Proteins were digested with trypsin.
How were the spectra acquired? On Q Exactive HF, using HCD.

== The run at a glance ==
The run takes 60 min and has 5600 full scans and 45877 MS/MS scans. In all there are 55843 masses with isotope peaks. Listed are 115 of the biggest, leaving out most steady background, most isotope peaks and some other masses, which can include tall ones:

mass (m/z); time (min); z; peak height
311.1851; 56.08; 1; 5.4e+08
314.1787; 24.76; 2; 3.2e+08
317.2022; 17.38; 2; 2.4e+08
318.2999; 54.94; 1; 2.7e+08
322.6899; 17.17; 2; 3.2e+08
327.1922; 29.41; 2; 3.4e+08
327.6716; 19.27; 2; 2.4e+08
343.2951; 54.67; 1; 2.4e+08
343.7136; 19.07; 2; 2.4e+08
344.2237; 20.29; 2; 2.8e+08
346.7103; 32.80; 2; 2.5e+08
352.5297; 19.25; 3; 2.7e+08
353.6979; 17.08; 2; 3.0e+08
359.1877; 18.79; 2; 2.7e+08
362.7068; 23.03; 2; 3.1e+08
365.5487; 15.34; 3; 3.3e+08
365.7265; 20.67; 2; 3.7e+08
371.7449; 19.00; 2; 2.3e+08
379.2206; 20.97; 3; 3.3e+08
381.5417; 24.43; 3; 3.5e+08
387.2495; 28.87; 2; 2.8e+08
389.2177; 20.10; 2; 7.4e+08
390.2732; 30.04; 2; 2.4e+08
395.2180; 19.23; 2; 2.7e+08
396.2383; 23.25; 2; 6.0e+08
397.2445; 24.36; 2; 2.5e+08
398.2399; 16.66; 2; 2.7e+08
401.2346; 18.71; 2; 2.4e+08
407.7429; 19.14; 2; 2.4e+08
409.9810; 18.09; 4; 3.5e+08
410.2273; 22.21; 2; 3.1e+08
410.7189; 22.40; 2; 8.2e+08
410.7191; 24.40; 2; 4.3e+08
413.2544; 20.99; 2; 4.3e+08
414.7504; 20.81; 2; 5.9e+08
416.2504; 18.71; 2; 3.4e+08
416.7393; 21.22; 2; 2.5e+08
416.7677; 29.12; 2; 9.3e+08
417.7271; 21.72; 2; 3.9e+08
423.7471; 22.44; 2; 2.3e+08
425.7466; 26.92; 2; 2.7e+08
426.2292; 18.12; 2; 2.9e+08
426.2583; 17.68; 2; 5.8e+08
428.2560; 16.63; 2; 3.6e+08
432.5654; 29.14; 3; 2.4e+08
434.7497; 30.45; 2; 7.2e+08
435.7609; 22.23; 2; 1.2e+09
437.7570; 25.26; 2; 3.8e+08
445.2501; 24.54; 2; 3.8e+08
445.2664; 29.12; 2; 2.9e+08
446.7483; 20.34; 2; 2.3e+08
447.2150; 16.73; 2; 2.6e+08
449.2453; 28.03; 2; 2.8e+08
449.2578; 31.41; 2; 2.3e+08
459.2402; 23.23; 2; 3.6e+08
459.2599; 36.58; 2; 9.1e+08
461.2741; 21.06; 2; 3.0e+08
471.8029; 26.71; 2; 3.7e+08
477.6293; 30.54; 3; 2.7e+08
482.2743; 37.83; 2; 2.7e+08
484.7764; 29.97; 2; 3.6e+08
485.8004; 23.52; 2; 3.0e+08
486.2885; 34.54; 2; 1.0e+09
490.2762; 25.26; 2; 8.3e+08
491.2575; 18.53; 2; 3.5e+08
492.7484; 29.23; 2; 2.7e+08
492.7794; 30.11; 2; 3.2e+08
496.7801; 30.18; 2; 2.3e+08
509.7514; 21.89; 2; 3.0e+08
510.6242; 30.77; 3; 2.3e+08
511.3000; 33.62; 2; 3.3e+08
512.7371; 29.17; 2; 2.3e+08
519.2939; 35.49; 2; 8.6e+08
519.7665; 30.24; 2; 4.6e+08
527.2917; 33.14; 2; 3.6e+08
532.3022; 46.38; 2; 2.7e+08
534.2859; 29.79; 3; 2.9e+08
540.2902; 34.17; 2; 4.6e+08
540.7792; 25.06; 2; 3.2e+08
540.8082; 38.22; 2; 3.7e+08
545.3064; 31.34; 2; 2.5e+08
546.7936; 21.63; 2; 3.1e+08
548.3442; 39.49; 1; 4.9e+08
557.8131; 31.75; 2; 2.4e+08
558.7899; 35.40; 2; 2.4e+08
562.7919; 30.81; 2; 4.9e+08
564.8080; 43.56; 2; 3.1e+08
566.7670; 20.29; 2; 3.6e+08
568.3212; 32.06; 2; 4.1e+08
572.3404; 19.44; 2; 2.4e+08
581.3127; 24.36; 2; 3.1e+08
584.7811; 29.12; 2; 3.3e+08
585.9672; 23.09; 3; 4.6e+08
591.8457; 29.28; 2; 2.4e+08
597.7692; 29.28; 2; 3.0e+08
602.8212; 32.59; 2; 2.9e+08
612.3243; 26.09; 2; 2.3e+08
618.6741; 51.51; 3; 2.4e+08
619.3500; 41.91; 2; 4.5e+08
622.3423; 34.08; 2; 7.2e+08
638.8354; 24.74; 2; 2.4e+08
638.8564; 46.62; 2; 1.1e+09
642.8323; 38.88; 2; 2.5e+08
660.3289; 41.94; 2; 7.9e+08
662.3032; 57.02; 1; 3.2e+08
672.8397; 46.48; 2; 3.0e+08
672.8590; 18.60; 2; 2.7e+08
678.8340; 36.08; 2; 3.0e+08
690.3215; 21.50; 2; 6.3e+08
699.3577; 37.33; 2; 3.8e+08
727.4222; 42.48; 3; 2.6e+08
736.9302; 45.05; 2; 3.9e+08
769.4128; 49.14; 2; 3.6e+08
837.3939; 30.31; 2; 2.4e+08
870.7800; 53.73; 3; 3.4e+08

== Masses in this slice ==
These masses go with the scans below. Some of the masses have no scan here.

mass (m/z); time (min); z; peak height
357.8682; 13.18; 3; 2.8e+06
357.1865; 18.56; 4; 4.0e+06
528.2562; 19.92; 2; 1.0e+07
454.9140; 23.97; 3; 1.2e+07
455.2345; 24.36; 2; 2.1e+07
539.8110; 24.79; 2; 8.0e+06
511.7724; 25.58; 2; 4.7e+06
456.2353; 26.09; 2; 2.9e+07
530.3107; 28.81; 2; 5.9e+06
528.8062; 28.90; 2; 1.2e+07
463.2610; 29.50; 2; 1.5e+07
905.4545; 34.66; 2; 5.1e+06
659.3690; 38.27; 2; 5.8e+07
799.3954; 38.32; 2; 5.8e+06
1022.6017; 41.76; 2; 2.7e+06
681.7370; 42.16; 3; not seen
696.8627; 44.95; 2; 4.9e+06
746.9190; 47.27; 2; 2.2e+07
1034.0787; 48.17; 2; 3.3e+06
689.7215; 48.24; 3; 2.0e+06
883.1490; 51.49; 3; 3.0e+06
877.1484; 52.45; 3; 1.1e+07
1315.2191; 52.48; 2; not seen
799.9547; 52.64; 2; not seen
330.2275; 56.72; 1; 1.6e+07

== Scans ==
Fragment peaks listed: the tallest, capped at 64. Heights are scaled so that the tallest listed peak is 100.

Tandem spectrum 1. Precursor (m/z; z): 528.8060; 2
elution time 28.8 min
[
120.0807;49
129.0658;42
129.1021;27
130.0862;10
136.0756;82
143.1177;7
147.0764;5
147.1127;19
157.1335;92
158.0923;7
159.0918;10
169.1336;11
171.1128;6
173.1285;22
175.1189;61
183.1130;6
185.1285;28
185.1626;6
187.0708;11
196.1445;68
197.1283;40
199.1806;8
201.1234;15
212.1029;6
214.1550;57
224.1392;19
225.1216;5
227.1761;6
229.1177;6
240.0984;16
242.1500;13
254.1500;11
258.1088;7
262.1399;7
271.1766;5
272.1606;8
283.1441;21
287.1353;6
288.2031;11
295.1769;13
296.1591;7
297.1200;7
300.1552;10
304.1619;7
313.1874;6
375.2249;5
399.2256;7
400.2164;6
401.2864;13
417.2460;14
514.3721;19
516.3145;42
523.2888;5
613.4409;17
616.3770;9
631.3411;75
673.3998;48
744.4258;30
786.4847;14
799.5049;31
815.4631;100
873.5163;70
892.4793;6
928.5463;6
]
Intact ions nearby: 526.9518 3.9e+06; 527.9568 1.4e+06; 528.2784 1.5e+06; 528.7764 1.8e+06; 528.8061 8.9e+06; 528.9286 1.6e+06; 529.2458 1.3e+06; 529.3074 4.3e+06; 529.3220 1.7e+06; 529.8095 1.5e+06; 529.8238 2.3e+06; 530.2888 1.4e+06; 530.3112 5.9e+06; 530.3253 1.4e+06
Peak annotations: {"y1+": 175.1189, "y2+": 304.1619, "y3+": 417.2460, "y4+": 516.3145, "y5+": 631.3411, "y6+": 744.4258, "y7+": 815.4631, "y8+": 928.5463, "b2+": 242.1500, "b3+": 313.1874, "y1-NH3+": 158.0923, "y2-NH3+": 287.1353, "y3-NH3+": 400.2164, "y7-H2O++": 399.2256, "b2-H2O+": 224.1392, "b2-NH3+": 225.1216, "b3-H2O+": 295.1769, "b3-NH3+": 296.1591, "b5-H2O+": 523.2888, "a2+": 214.1550, "AID internal": 300.1552}
Peptide: QIAIDVIER
Confidence: likely, 65%
Other candidates: QIALDVIER [long shot, 30%]
Leucine and isoleucine cannot be told apart here.

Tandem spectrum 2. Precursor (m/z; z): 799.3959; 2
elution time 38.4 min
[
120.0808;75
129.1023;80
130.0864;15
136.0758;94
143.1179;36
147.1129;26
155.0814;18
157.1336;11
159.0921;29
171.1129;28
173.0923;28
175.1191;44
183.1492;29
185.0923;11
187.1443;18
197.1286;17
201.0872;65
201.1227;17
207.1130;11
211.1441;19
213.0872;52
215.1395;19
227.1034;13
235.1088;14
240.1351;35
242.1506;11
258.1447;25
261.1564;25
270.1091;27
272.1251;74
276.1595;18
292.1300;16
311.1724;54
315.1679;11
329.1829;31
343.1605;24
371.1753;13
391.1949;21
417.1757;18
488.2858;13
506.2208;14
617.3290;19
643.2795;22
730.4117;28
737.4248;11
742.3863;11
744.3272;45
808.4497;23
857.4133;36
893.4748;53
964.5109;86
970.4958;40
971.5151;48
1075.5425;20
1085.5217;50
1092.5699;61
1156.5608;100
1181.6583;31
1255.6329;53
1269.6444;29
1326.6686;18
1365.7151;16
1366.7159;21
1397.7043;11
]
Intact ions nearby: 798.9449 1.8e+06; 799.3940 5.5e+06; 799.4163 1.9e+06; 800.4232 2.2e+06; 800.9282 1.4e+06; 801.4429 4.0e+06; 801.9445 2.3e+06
Peak annotations: -
Peptide: no peptide assigned
A peptide near this m/z would explain some peaks: GLSAIADLLTHDSER/2 at m/z 799.42, with b2+ 171.1129, y1+ 175.1191, b3+ 258.1447, b4+ 329.1829, y3+ 391.1949, y4+ 506.2208, y5+ 643.2795, y6+ 744.3272, y7+ 857.4133, y8+ 970.4958, y9+ 1085.5217, y10+ 1156.5608, y11+ 1269.6444

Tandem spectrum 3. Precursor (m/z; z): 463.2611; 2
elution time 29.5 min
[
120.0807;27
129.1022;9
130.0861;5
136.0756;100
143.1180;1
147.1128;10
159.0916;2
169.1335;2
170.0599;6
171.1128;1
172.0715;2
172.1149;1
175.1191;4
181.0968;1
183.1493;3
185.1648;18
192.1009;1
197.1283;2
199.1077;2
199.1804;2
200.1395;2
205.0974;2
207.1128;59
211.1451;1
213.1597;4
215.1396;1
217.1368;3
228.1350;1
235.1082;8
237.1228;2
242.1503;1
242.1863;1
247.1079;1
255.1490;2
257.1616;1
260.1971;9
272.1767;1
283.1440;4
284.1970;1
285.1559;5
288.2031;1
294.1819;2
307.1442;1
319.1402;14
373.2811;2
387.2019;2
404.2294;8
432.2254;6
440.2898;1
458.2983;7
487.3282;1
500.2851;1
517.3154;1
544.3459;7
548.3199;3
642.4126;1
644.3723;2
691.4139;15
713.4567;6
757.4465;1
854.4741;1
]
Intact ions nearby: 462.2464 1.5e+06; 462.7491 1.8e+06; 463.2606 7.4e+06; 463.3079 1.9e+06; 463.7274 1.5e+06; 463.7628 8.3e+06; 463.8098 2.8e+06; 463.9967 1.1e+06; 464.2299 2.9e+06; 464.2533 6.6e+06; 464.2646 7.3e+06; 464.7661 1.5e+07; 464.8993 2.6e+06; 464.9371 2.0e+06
Peak annotations: {"y1+": 147.1128, "y2+": 260.1971, "y3+": 373.2811, "y4+": 487.3282, "y5+": 544.3459, "y6+": 691.4139, "y7+": 854.4741, "b2+": 235.1082, "y1-H2O+": 129.1022, "y1-NH3+": 130.0861, "y2-H2O+": 242.1863, "a2+": 207.1128, "GN internal": 172.0715, "NI-CO internal": 200.1395, "FG internal": 205.0974, "NI internal": 228.1350, "GNI internal": 285.1559, "FGN internal": 319.1402, "FGNI internal": 432.2254, "imm F": 120.0807, "imm Y": 136.0756}
Peptide: AYFGNIIK
Confidence: near certain, 99%
Other candidates: none

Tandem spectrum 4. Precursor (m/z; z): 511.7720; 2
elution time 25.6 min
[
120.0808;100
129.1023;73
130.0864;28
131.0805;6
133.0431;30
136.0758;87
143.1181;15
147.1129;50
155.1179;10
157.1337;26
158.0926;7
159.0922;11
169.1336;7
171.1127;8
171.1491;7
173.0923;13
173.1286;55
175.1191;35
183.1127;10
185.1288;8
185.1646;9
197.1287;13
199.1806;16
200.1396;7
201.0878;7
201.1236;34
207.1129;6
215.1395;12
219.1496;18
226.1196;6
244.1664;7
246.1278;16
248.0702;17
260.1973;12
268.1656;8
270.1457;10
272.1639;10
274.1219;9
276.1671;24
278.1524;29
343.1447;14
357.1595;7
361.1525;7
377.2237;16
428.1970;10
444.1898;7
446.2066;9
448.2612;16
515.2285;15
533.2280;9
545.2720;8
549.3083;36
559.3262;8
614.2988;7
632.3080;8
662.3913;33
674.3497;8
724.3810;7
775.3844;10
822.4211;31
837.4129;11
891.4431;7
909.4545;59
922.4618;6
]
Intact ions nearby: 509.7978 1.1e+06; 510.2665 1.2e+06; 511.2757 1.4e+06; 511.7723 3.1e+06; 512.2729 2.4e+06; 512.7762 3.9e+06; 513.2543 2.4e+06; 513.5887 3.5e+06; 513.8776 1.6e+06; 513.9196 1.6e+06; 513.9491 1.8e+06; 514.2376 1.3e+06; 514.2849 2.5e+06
Peak annotations: {"y1+": 147.1129, "y2+": 278.1524, "y3+": 377.2237, "y4+": 448.2612, "y5+": 549.3083, "y6+": 662.3913, "y7+": 822.4211, "y8+": 909.4545, "b2+": 201.1236, "b3+": 361.1525, "y1-H2O+": 129.1023, "y1-NH3+": 130.0864, "y8-H2O+": 891.4431, "b2-H2O+": 183.1127, "b3-H2O+": 343.1447, "a2+": 173.1286, "C(+57.02)LTA internal": 446.2066, "imm C(cam)": 133.0431}
Peptide: ISC(+57.02)LTAVMK
Confidence: near certain, 99%
Other candidates: none

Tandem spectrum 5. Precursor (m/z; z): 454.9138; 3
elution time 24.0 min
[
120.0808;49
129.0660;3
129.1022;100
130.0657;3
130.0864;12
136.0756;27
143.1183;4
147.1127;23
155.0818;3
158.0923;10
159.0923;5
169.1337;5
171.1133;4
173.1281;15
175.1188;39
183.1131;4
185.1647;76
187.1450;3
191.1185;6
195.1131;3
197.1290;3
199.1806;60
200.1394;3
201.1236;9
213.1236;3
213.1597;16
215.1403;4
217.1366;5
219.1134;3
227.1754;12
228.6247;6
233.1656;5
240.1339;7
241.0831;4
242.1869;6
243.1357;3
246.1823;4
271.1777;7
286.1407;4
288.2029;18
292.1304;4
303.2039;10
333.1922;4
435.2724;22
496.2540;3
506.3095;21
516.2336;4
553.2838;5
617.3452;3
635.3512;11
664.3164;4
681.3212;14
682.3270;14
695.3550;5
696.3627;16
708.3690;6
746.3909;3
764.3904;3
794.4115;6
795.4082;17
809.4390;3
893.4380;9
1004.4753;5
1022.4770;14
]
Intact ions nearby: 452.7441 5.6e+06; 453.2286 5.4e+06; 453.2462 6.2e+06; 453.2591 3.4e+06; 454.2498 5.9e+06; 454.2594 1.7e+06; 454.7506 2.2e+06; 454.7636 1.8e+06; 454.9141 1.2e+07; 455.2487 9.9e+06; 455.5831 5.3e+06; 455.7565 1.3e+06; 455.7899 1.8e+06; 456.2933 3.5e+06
Peak annotations: {"y1+": 175.1188, "y2+": 288.2029, "y3+": 435.2724, "y4+": 506.3095, "y5+": 635.3512, "y6+": 764.3904, "y7+": 893.4380, "y8+": 1022.4770, "b2+": 213.1597, "y1-NH3+": 158.0923, "y2-NH3+": 271.1777, "y5-H2O+": 617.3452, "y6-H2O+": 746.3909, "y8-H2O+": 1004.4753, "a2+": 185.1647, "KEEE internal": 516.2336, "imm F": 120.0808}
Peptide: VIKEEEEAFLR
Confidence: near certain, 99%
Other candidates: none

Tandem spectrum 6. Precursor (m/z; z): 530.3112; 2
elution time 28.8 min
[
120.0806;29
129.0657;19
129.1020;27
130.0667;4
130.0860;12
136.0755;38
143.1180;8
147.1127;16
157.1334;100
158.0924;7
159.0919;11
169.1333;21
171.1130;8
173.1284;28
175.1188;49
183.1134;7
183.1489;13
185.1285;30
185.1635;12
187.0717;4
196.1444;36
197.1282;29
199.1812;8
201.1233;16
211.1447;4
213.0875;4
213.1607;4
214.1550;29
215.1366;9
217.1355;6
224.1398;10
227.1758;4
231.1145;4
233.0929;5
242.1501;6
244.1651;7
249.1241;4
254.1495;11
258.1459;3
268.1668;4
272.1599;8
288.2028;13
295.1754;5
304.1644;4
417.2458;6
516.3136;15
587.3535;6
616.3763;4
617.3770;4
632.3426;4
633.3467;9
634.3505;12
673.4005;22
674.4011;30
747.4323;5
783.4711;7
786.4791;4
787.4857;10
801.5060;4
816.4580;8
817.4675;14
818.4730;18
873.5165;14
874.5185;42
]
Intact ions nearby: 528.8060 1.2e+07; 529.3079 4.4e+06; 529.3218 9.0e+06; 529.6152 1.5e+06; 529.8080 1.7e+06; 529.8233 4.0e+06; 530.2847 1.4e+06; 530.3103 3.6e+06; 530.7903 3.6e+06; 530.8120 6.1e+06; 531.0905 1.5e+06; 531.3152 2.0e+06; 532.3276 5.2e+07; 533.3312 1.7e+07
Peak annotations: {"y1+": 175.1188, "y2+": 304.1644, "y3+": 417.2458, "y4+": 516.3136, "b2+": 242.1501, "y1-NH3+": 158.0924, "b2-H2O+": 224.1398, "b3-H2O+": 295.1754, "a2+": 214.1550}
Peptide: QIALDVIER as its M+3 isotope
Confidence: toss-up, 40%
Other candidates: QIAIDVIER as its M+3 isotope [toss-up, 40%]; another sequence or form [long shot, 20%]
Leucine and isoleucine cannot be told apart here.

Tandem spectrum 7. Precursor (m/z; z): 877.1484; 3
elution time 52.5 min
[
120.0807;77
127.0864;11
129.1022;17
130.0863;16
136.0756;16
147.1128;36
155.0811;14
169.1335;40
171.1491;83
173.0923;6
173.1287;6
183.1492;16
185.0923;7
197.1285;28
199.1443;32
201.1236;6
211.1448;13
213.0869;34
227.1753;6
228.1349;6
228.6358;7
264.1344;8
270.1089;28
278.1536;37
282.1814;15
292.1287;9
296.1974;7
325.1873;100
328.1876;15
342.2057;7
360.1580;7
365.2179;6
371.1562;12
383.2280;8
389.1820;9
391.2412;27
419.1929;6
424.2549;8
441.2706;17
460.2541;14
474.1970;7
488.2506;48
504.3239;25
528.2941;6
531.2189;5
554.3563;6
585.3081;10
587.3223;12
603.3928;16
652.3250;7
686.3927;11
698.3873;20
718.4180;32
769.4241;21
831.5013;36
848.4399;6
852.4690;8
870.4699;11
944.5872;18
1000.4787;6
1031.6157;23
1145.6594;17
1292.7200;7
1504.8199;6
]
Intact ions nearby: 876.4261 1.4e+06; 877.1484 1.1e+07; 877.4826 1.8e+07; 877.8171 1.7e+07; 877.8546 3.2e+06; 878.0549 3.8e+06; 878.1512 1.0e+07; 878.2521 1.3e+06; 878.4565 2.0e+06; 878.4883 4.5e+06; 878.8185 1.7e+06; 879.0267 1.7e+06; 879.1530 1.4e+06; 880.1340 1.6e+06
Peak annotations: {"y1+": 147.1128, "y2+": 278.1536, "y3+": 391.2412, "y4+": 504.3239, "y5+": 603.3928, "y6+": 718.4180, "y7+": 831.5013, "y8+": 944.5872, "y9+": 1031.6157, "y10+": 1145.6594, "y11+": 1292.7200, "y13+": 1504.8199, "b2+": 199.1443, "b3+": 296.1974, "b6+": 686.3927, "y1-H2O+": 129.1022, "y1-NH3+": 130.0863, "a2+": 171.1491, "GP-CO internal": 127.0864, "GP internal": 155.0811, "VP-CO internal": 169.1335, "AT internal": 173.0923, "SL-CO internal": 173.1287, "PL-CO internal": 183.1492, "PD-CO internal": 185.0923, "VP internal": 197.1285, "SL internal": 201.1236, "PL internal": 211.1448, "PD internal": 213.0869, "LI internal": 227.1753, "VQ internal": 228.1349, "QY-CO internal": 264.1344, "GPD internal": 270.1089, "PLA internal": 282.1814, "QY internal": 292.1287, "PVQ internal": 325.1873, "IDV internal": 328.1876, "LID internal": 342.2057, "PDF internal": 360.1580, "TGPD internal": 371.1562, "PLAT internal": 383.2280, "QYP internal": 389.1820, "VPVQ internal": 424.2549, "LIDV internal": 441.2706, "PDFN internal": 474.1970, "PVQY internal": 488.2506, "PVQYP internal": 585.3081, "PVQYPL internal": 698.3873, "imm F": 120.0807, "imm Y": 136.0756}
Peptide: VVPVQYPLATGPDFNSLIDVLLMK
Confidence: near certain, 99%
Other candidates: none

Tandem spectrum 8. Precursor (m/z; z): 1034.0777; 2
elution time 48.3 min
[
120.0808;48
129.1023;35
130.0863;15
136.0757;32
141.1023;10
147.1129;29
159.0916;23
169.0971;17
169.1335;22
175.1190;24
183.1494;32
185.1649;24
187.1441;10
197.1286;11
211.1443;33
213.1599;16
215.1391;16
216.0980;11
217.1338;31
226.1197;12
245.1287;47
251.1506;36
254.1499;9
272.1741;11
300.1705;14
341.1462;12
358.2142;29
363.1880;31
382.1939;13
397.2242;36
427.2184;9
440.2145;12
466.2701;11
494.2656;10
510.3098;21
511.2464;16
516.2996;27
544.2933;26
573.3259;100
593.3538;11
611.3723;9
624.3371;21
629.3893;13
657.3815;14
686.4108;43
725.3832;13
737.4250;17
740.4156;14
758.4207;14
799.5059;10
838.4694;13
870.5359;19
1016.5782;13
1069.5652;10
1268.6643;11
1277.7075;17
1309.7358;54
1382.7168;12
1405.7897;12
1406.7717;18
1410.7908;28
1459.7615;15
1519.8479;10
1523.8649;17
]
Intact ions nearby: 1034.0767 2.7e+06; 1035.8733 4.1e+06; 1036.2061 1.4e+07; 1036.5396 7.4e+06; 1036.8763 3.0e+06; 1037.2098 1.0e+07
Peak annotations: {"y1+": 147.1129, "y3+": 363.1880, "y5+": 573.3259, "y6+": 686.4108, "y7+": 799.5059, "y8+": 870.5359, "y12+": 1309.7358, "y13+": 1410.7908, "y14+": 1523.8649, "b2+": 245.1287, "b3+": 358.2142, "b4+": 544.2933, "b5+": 657.3815, "b6+": 758.4207, "b11+": 1268.6643, "y1-H2O+": 129.1023, "y1-NH3+": 130.0863, "b6-H2O+": 740.4156, "a2+": 217.1338, "a4+": 516.2996, "PL-CO internal": 183.1494, "LT-CO internal": 187.1441, "LT-H2O internal": 197.1286, "PL internal": 211.1443, "LT internal": 215.1391, "LW-CO internal": 272.1741, "LW internal": 300.1705, "PDQ internal": 341.1462, "PLW internal": 397.2242, "LTPD internal": 427.2184, "PDQV internal": 440.2145, "PLWL internal": 510.3098, "PDQVAI internal": 624.3371, "imm F": 120.0808, "imm W": 159.0916}
Peptide: FPLWLTPDQVAILPISEK
Confidence: near certain, 99%
Other candidates: none

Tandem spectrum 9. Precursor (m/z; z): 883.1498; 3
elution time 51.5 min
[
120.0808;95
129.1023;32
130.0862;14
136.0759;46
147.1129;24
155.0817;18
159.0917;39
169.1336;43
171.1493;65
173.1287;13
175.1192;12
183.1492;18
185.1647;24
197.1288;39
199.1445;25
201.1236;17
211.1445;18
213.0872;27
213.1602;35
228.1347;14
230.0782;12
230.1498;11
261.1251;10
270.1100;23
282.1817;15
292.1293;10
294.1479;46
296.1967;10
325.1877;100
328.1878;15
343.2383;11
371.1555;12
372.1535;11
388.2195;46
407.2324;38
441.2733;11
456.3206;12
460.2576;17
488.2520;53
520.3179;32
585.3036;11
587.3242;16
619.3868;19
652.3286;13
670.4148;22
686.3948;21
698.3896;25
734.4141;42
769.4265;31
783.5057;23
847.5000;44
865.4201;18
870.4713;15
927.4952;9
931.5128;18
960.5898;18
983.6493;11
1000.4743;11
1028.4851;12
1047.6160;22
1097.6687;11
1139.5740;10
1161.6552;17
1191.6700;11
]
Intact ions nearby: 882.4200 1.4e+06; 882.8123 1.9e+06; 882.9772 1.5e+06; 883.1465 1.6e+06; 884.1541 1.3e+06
Peak annotations: {"y1+": 147.1129, "y2+": 294.1479, "y3+": 407.2324, "y4+": 520.3179, "y5+": 619.3868, "y6+": 734.4141, "y7+": 847.5000, "y8+": 960.5898, "y9+": 1047.6160, "y10+": 1161.6552, "b2+": 199.1445, "b3+": 296.1967, "b6+": 686.3948, "y1-H2O+": 129.1023, "y1-NH3+": 130.0862, "y2-CH4SO+": 230.1498, "y4-CH4SO+": 456.3206, "y6-CH4SO+": 670.4148, "a2+": 171.1493, "GPD internal": 270.1100, "PLA internal": 282.1817, "PVQ internal": 325.1877, "IDV internal": 328.1878, "TGPD internal": 371.1555, "LIDV internal": 441.2733, "PVQY internal": 488.2520, "PVQYP internal": 585.3036, "PVQYPL internal": 698.3896, "imm F": 120.0808, "imm Y": 136.0759}
Peptide: VVPVQYPLATGPDFNSLIDVLLM(+15.99)K as its M+2 isotope
Confidence: near certain, 99%
Other candidates: none

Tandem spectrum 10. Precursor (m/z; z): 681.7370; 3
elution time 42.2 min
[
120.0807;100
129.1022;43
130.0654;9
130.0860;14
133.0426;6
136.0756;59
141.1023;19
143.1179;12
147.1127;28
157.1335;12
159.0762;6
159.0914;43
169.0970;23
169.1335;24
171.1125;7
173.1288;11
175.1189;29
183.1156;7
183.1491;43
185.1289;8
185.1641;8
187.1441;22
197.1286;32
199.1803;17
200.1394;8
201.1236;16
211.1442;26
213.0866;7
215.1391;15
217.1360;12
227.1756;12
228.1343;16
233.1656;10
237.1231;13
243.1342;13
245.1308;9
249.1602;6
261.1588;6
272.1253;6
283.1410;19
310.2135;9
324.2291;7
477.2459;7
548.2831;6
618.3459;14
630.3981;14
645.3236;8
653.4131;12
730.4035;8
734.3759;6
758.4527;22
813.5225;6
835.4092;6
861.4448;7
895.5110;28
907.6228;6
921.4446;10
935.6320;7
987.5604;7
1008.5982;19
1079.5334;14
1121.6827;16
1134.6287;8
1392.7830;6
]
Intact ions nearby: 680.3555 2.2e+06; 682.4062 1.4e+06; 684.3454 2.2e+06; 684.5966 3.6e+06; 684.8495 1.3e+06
Peak annotations: {"y1+": 175.1189, "y6+": 630.3981, "y7+": 758.4527, "y8+": 895.5110, "y9+": 1008.5982, "y10+": 1121.6827, "y13+": 1392.7830, "b2+": 197.1286, "b3+": 310.2135, "a2+": 169.1335}
Peptide: VPILEVDGVIIHQSLAIAR
Confidence: near certain, 99%
Other candidates: none

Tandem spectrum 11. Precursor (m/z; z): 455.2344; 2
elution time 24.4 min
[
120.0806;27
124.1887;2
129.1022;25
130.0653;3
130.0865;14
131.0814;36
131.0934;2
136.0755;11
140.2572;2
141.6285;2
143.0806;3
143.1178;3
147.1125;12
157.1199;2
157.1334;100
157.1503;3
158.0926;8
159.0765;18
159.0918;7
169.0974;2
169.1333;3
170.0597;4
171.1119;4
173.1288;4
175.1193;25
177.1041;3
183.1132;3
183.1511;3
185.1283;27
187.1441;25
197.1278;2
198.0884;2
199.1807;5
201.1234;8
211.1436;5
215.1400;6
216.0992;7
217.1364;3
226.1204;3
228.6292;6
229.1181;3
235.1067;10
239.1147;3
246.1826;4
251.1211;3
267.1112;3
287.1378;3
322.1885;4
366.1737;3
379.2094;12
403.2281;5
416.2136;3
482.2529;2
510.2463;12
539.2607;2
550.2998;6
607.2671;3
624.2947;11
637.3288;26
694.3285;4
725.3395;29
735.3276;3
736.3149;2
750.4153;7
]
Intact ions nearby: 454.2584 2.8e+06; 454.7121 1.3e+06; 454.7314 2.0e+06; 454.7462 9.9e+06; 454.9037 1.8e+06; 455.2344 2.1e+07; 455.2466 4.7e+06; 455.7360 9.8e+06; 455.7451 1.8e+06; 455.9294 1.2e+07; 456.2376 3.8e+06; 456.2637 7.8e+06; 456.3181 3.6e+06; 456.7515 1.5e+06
Peak annotations: {"y1+": 175.1193, "y2+": 322.1885, "y3+": 379.2094, "y4+": 510.2463, "y5+": 624.2947, "y6+": 725.3395, "b2+": 185.1283, "y1-NH3+": 158.0926, "y5-NH3+": 607.2671, "a2+": 157.1334, "LT-CO internal": 187.1441, "LT-H2O internal": 197.1278, "TN-H2O internal": 198.0884, "LT internal": 215.1400, "TN internal": 216.0992, "imm F": 120.0806}
Peptide: ALTNMGFR
Confidence: near certain, 99%
Other candidates: none
Probably mixed in: SAISFVER/2 at m/z 454.75, with b2+ 159.0765, y3+ 403.2281, y4+ 550.2998, y5+ 637.3288, y6+ 750.4153

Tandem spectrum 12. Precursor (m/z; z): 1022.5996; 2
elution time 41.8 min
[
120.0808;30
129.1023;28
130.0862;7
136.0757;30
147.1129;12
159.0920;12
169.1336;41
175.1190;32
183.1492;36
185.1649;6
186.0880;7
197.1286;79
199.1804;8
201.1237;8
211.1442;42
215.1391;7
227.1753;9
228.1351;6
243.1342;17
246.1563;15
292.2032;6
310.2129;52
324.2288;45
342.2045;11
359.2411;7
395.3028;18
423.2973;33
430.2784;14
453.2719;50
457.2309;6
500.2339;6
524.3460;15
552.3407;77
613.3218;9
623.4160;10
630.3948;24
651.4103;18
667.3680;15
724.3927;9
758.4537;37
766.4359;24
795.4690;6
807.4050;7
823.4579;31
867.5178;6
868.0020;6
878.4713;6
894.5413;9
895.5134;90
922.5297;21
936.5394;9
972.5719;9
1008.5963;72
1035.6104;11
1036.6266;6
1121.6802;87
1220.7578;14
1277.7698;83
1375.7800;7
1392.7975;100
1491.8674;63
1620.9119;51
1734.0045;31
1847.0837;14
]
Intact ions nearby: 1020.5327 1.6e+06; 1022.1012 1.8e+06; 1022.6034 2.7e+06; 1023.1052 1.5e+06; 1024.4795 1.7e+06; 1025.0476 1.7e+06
Peak annotations: {"y1+": 175.1190, "y2+": 246.1563, "y3+": 359.2411, "y4+": 430.2784, "y6+": 630.3948, "y7+": 758.4537, "y8+": 895.5134, "y9+": 1008.5963, "y10+": 1121.6802, "y11+": 1220.7578, "y12+": 1277.7698, "y13+": 1392.7975, "y14+": 1491.8674, "y15+": 1620.9119, "y16+": 1734.0045, "y17+": 1847.0837, "y18++": 972.5719, "b2+": 197.1286, "b3+": 310.2129, "b4+": 423.2973, "b5+": 552.3407, "b6+": 651.4103, "b7+": 766.4359, "b8+": 823.4579, "b9+": 922.5297, "b10+": 1035.6104, "y13-NH3+": 1375.7800, "b3-H2O+": 292.2032, "a2+": 169.1336, "a4+": 395.3028, "a5+": 524.3460, "a6+": 623.4160, "PI-CO internal": 183.1492, "IL-CO internal": 199.1804, "SL internal": 201.1237, "PI internal": 211.1442, "LE-CO internal": 215.1391, "IL internal": 227.1753, "LE internal": 243.1342, "PIL internal": 324.2288, "LEV internal": 342.2045, "PILE internal": 453.2719, "LEVD internal": 457.2309, "PILEVD internal": 667.3680}
Peptide: VPILEVDGVIIHQSLAIAR as its M+1 isotope
Confidence: near certain, 99%
Other candidates: none

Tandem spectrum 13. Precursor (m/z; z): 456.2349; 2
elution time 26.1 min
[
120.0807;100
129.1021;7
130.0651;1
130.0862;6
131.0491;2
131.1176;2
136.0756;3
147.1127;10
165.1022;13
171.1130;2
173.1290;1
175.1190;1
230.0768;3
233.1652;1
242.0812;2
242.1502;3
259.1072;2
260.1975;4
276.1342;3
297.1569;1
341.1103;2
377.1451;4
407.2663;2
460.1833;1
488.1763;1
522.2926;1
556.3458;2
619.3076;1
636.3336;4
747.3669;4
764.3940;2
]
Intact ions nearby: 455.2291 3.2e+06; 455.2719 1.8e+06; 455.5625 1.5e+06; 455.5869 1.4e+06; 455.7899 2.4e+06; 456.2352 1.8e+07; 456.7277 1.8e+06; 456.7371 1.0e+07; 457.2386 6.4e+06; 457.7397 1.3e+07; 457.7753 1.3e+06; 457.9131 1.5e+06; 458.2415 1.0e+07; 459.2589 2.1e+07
Peak annotations: {"y1+": 147.1127, "y2+": 260.1975, "y3+": 407.2663, "y4+": 522.2926, "y5+": 636.3336, "y6+": 764.3940, "b2+": 276.1342, "y1-H2O+": 129.1021, "y1-NH3+": 130.0862, "y5-NH3+": 619.3076, "y6-NH3+": 747.3669, "b2-NH3+": 259.1072, "b4-NH3+": 488.1763, "ND internal": 230.0768, "NDF internal": 377.1451, "imm F": 120.0807}
Peptide: FQNDFLK
Confidence: near certain, 99%
Other candidates: none

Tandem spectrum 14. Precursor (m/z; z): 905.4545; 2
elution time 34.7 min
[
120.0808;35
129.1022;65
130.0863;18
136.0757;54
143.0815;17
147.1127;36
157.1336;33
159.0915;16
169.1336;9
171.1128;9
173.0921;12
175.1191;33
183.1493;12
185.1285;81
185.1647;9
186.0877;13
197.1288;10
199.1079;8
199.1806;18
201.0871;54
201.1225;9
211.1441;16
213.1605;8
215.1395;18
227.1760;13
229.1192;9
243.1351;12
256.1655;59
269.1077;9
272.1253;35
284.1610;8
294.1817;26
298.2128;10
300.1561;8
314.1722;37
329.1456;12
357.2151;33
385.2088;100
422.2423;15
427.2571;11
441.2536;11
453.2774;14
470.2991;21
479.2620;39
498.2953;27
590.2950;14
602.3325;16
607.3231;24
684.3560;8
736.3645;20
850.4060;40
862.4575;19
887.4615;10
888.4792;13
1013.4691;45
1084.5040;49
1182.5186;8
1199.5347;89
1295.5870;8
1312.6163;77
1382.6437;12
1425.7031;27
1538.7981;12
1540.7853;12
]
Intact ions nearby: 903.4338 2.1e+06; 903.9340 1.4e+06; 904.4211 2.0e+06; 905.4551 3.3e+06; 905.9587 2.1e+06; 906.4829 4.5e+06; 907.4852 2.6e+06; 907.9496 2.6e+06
Peak annotations: {"y1+": 147.1127, "y2+": 294.1817, "y4+": 422.2423, "y5+": 479.2620, "y6+": 607.3231, "y7+": 736.3645, "y8+": 850.4060, "y9+": 1013.4691, "y10+": 1084.5040, "y11+": 1199.5347, "y12+": 1312.6163, "y13+": 1425.7031, "b2+": 185.1285, "b3+": 256.1655, "b4+": 385.2088, "b5+": 498.2953, "y1-H2O+": 129.1022, "y1-NH3+": 130.0863, "y6-NH3+": 590.2950, "y11-NH3+": 1182.5186, "y12-NH3+": 1295.5870, "a2+": 157.1336, "a4+": 357.2151, "a5+": 470.2991, "AA internal": 143.0815, "AE-CO internal": 173.0921, "QG internal": 186.0877, "IL-CO internal": 199.1806, "AE internal": 201.0871, "LD-CO internal": 201.1225, "EI-CO internal": 215.1395, "IL internal": 227.1760, "LD internal": 229.1192, "EI internal": 243.1351, "AAE internal": 272.1253, "LDA internal": 300.1561, "AEI internal": 314.1722, "AEIL internal": 427.2571, "imm F": 120.0808, "imm Y": 136.0757}
Peptide: LAAEILDAYNEQGGAFK
Confidence: near certain, 99%
Other candidates: none

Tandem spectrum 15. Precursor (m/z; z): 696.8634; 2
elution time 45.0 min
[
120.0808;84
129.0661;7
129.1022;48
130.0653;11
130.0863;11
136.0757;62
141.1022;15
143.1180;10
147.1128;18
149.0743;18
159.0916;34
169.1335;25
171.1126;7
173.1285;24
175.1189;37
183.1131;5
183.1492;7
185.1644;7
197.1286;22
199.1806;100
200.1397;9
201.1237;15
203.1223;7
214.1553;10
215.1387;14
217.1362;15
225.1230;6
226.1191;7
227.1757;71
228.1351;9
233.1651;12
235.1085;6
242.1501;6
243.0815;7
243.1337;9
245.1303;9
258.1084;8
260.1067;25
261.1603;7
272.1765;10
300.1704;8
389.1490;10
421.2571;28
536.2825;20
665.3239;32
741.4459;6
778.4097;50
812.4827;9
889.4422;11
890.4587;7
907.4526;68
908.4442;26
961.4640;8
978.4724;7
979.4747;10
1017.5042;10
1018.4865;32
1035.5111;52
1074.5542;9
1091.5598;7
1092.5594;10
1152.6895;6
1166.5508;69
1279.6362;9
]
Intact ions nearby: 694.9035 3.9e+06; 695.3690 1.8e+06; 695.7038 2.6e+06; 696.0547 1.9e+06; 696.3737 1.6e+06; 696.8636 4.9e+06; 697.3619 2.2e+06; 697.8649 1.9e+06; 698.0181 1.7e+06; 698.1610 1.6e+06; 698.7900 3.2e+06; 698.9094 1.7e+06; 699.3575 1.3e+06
Peak annotations: {"y1+": 175.1189, "y3+": 421.2571, "y4+": 536.2825, "y5+": 665.3239, "y6+": 778.4097, "y7+": 907.4526, "y8+": 1035.5111, "y9+": 1166.5508, "y10+": 1279.6362, "b2+": 227.1757, "y7-H2O+": 889.4422, "y8-H2O+": 1017.5042, "y8-NH3+": 1018.4865, "a2+": 199.1806, "EL-CO internal": 215.1387, "LM-CO internal": 217.1362, "EL-H2O internal": 225.1230, "EL internal": 243.1337, "LM internal": 245.1303, "QE internal": 258.1084, "MQ internal": 260.1067, "MQE internal": 389.1490, "imm F": 120.0808}
Peptide: LLMQELEDFVR
Confidence: near certain, 99%
Other candidates: none

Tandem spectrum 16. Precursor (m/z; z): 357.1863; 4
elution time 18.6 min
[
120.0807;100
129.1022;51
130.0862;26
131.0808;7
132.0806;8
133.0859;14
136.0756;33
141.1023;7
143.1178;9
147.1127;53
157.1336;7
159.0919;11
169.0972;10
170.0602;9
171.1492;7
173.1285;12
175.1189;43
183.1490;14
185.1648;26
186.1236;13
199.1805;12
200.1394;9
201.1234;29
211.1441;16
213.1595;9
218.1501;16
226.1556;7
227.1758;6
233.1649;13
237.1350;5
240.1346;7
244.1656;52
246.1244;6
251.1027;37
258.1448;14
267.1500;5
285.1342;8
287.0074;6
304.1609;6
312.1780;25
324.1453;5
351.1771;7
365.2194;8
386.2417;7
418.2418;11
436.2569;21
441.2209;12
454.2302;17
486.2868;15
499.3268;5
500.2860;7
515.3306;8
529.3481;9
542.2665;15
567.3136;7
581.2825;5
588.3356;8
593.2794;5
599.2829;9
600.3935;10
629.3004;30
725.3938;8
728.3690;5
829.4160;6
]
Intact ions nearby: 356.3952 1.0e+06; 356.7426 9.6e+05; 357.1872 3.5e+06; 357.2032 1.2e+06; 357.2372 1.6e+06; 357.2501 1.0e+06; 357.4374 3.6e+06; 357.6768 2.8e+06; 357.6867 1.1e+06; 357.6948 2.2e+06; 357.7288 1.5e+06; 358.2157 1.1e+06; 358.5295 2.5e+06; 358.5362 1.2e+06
Peak annotations: {"y1+": 175.1189, "y2+": 312.1780, "y3+": 441.2209, "y4+": 542.2665, "y5+": 629.3004, "y6+": 728.3690, "y7+": 829.4160, "a2+": 186.1236, "NVH internal": 351.1771, "imm F": 120.0807}
Peptide: VNVHFTVSTEHR
Confidence: near certain, 99%
Other candidates: none

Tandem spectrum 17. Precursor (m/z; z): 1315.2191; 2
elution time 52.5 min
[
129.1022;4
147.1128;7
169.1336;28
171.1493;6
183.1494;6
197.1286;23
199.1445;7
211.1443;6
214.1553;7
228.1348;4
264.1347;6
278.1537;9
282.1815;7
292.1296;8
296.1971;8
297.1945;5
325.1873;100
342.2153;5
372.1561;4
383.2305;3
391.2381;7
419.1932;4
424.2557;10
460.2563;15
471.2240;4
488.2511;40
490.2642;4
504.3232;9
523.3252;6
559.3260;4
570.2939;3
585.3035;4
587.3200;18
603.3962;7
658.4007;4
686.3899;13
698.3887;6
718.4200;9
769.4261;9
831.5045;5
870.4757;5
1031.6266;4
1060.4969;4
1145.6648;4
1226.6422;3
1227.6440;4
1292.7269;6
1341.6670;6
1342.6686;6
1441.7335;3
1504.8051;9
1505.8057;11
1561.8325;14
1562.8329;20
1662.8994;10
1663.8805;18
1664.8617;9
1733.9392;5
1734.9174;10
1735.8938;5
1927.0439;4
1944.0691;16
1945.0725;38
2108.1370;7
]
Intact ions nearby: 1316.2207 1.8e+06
The same neutral mass as scan 7, in a different charge state and at about the same time. Recurring here: that scan's y4+, y5+, y6+, y7+, y9+, y10+, y11+ and y13+.
Peak annotations: {"y1+": 147.1128, "y2+": 278.1537, "y3+": 391.2381, "y4+": 504.3232, "y5+": 603.3962, "y6+": 718.4200, "y7+": 831.5045, "y9+": 1031.6266, "y10+": 1145.6648, "y11+": 1292.7269, "y13+": 1504.8051, "y14+": 1561.8325, "y15+": 1662.8994, "y16+": 1733.9392, "y18+": 1944.0691, "b2+": 199.1445, "b3+": 296.1971, "b5+": 523.3252, "b6+": 686.3899, "y1-H2O+": 129.1022, "y18-NH3+": 1927.0439, "b20-H2O+": 2108.1370, "a2+": 171.1493, "PLA internal": 282.1815, "PVQ internal": 325.1873, "PLAT internal": 383.2305, "VPVQ internal": 424.2557, "PVQY internal": 488.2511, "PVQYP internal": 585.3035, "PVQYPL internal": 698.3887, "y13+ 13C": 1505.8057, "y14+ 13C": 1562.8329}
Peptide: VVPVQYPLATGPDFNSLIDVLLMK
Confidence: near certain, 99%
Other candidates: none

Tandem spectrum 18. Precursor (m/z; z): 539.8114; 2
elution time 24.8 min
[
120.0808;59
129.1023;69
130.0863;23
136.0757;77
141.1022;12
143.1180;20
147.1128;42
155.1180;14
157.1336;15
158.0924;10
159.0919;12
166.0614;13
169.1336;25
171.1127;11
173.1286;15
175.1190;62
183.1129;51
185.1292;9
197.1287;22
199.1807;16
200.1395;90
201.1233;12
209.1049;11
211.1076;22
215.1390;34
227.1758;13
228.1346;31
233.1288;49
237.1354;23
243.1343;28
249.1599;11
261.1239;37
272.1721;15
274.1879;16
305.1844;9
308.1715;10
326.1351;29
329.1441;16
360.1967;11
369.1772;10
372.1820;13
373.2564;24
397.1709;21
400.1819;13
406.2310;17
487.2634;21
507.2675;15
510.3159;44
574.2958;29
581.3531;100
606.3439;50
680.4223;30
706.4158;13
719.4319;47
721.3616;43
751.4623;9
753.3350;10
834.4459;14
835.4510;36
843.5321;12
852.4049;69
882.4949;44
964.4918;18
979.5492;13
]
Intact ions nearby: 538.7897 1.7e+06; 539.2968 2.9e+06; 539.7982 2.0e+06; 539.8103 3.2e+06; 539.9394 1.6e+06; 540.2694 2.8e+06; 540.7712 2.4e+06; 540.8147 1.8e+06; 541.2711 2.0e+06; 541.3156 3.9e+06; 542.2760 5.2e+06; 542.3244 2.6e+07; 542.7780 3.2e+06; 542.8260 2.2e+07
Peak annotations: {"y1+": 147.1128, "y3+": 305.1844, "y4+": 406.2310, "y6+": 606.3439, "y7+": 719.4319, "y8+": 882.4949, "y9+": 979.5492, "b2+": 197.1287, "b3+": 360.1967, "y1-H2O+": 129.1023, "y1-NH3+": 130.0863, "a2+": 169.1336, "imm Y": 136.0757}
Peptide: VPYITVTGTK
Confidence: near certain, 99%
Other candidates: none

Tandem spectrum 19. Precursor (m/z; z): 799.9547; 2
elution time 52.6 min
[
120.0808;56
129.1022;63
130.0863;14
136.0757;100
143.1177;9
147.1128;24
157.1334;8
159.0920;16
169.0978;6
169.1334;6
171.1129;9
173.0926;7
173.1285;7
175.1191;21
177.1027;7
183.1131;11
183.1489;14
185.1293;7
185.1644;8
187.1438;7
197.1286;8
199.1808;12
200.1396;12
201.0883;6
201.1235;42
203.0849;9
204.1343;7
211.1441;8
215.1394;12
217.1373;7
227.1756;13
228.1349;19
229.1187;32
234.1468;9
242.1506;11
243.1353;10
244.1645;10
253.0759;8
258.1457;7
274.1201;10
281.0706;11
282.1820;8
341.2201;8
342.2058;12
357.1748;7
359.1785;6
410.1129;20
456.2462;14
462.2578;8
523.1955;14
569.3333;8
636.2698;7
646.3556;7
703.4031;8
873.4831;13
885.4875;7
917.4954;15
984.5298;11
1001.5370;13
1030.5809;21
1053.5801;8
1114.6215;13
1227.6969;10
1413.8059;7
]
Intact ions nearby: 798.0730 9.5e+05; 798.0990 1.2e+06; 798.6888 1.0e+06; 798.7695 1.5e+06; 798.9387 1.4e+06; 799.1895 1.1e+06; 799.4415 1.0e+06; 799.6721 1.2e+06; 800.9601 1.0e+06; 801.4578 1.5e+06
Peak annotations: {"y1+": 147.1128, "y4+": 462.2578, "y6+": 703.4031, "y8+": 917.4954, "y9+": 1030.5809, "b2+": 229.1187, "b3+": 342.2058, "b4+": 456.2462, "b5+": 569.3333, "y1-H2O+": 129.1022, "y1-NH3+": 130.0863, "a2+": 201.1235, "LLN internal": 341.2201, "LQD internal": 357.1748}
Peptide: DLLNILDVLQDSIK
Confidence: very likely, 95%
Other candidates: none

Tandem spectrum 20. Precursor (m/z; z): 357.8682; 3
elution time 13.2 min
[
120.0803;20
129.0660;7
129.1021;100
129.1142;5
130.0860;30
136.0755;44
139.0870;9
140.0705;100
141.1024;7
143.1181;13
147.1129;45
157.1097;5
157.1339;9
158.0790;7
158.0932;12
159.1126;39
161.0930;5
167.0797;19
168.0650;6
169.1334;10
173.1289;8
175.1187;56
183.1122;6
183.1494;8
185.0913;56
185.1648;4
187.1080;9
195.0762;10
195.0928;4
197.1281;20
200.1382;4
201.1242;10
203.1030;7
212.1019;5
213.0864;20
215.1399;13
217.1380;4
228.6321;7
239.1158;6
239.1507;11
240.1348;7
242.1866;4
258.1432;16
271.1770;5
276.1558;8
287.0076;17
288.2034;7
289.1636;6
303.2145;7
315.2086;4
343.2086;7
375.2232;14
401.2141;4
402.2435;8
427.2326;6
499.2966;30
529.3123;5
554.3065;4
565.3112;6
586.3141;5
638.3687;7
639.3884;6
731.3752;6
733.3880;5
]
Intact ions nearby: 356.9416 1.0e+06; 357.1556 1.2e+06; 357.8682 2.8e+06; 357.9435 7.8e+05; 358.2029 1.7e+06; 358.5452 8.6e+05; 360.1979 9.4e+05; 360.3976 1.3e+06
Peak annotations: -
Peptide: unidentified

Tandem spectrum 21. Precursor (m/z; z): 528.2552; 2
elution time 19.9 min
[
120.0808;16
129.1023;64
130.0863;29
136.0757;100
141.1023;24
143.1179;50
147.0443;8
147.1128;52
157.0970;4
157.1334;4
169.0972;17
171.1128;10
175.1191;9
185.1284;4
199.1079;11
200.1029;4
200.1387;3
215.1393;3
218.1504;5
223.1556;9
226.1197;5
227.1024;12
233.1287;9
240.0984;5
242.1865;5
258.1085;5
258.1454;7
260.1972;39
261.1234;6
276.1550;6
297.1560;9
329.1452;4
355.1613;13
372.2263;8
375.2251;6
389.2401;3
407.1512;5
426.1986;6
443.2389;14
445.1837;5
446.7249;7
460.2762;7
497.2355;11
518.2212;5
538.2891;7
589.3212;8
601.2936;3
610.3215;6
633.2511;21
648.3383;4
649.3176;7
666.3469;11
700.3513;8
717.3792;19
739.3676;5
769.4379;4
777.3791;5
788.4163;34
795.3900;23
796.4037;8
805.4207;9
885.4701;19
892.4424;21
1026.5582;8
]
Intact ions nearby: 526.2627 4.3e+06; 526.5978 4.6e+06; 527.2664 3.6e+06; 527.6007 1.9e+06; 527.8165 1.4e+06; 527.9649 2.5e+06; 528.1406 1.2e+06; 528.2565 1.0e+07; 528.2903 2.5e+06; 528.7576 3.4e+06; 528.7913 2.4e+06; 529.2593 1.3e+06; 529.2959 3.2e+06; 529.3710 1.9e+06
Peak annotations: {"y1+": 147.1128, "y2+": 260.1972, "y3+": 375.2251, "y4+": 538.2891, "y5+": 666.3469, "y6+": 795.3900, "y7+": 892.4424, "y7++": 446.7249, "b2+": 261.1234, "b4+": 518.2212, "y1-H2O+": 129.1023, "y1-NH3+": 130.0863, "y2-H2O+": 242.1865, "y5-H2O+": 648.3383, "y5-NH3+": 649.3176, "y6-H2O+": 777.3791, "a2+": 233.1287, "PEQ internal": 355.1613, "PEQYD internal": 633.2511, "imm Y": 136.0757}
Peptide: YPEQYDLK
Confidence: near certain, 99%
Other candidates: none

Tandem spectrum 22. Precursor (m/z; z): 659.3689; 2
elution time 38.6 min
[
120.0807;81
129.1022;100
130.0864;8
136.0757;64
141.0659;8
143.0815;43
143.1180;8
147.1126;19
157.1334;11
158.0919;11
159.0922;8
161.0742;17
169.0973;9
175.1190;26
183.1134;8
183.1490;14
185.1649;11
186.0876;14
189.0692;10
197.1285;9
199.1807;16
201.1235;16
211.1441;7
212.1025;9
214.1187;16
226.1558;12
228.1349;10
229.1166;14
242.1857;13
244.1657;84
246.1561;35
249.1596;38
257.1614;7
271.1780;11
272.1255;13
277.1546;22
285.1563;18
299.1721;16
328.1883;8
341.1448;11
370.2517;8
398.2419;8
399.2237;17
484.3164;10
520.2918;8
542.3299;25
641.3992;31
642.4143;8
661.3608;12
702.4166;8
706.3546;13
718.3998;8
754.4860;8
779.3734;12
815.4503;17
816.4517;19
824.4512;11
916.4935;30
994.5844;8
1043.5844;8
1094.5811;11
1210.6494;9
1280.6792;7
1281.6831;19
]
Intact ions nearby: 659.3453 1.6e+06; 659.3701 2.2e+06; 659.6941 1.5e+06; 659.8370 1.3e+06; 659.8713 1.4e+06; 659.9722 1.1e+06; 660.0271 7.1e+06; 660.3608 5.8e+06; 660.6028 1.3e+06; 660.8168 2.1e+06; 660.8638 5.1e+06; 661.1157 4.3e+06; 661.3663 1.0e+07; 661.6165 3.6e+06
Peak annotations: -
Peptide: unassigned

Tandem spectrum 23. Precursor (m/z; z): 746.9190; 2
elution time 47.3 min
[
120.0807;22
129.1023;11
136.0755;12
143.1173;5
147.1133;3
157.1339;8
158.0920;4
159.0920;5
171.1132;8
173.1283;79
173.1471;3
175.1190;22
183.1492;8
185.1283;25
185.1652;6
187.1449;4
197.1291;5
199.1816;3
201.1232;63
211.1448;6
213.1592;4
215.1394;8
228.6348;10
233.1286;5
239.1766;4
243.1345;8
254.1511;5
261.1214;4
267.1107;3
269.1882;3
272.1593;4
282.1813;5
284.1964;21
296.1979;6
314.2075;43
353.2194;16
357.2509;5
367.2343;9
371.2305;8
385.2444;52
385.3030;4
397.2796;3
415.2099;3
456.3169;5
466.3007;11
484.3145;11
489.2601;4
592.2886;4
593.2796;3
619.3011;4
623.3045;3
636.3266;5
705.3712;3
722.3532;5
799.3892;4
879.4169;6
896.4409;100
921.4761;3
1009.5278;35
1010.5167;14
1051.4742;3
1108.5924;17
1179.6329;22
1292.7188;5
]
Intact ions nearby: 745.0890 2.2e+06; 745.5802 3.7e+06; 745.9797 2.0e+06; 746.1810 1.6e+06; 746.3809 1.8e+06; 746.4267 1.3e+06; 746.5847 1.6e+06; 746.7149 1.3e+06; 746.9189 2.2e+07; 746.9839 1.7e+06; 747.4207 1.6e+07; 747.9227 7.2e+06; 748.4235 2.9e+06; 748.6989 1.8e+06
Peak annotations: {"y1+": 175.1190, "y4+": 489.2601, "y5+": 636.3266, "y6+": 799.3892, "y7+": 896.4409, "y8+": 1009.5278, "y9+": 1108.5924, "y10+": 1179.6329, "y11+": 1292.7188, "b2+": 201.1232, "b3+": 314.2075, "b4+": 385.2444, "b5+": 484.3145, "y1-NH3+": 158.0920, "y3-NH3+": 415.2099, "y5-NH3+": 619.3011, "y7-NH3+": 879.4169, "b3-H2O+": 296.1979, "b4-H2O+": 367.2343, "b5-H2O+": 466.3007, "a2+": 173.1283, "a4+": 357.2509, "a5+": 456.3169, "AV-CO internal": 143.1173, "IA-CO internal": 157.1339, "AV internal": 171.1132, "IP-CO internal": 183.1492, "IA internal": 185.1283, "VI-CO internal": 185.1652, "IP internal": 211.1448, "VI internal": 213.1592, "PY-CO internal": 233.1286, "PY internal": 261.1214, "IAV internal": 284.1964, "IIAV internal": 397.2796, "imm F": 120.0807, "imm Y": 136.0755, "imm W": 159.0920}
Peptide: SIIAVIPYFGWAR
Confidence: near certain, 99%
Other candidates: none

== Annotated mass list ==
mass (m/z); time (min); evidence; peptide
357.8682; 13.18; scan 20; not assigned
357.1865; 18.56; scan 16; VNVHFTVSTEHR
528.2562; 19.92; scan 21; YPEQYDLK
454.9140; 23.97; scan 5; VIKEEEEAFLR
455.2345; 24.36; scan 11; ALTNMGFR
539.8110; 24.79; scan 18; VPYITVTGTK
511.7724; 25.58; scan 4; ISC(+57.02)LTAVMK
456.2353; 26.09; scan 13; FQNDFLK
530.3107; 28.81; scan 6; QIALDVIER as its M+3 isotope (only a guess)
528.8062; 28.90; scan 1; QIAIDVIER (I or L uncertain)
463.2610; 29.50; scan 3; AYFGNIIK
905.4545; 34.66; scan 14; LAAEILDAYNEQGGAFK
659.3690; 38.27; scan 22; not assigned
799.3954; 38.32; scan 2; not assigned
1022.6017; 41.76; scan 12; VPILEVDGVIIHQSLAIAR as its M+1 isotope
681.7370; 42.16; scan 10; VPILEVDGVIIHQSLAIAR
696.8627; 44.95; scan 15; LLMQELEDFVR
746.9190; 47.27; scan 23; SIIAVIPYFGWAR
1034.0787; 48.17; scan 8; FPLWLTPDQVAILPISEK
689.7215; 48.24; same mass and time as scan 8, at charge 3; FPLWLTPDQVAILPISEK
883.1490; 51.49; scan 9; VVPVQYPLATGPDFNSLIDVLLM(+15.99)K as its M+2 isotope
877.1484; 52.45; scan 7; VVPVQYPLATGPDFNSLIDVLLMK
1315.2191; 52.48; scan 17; VVPVQYPLATGPDFNSLIDVLLMK
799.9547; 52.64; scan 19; DLLNILDVLQDSIK
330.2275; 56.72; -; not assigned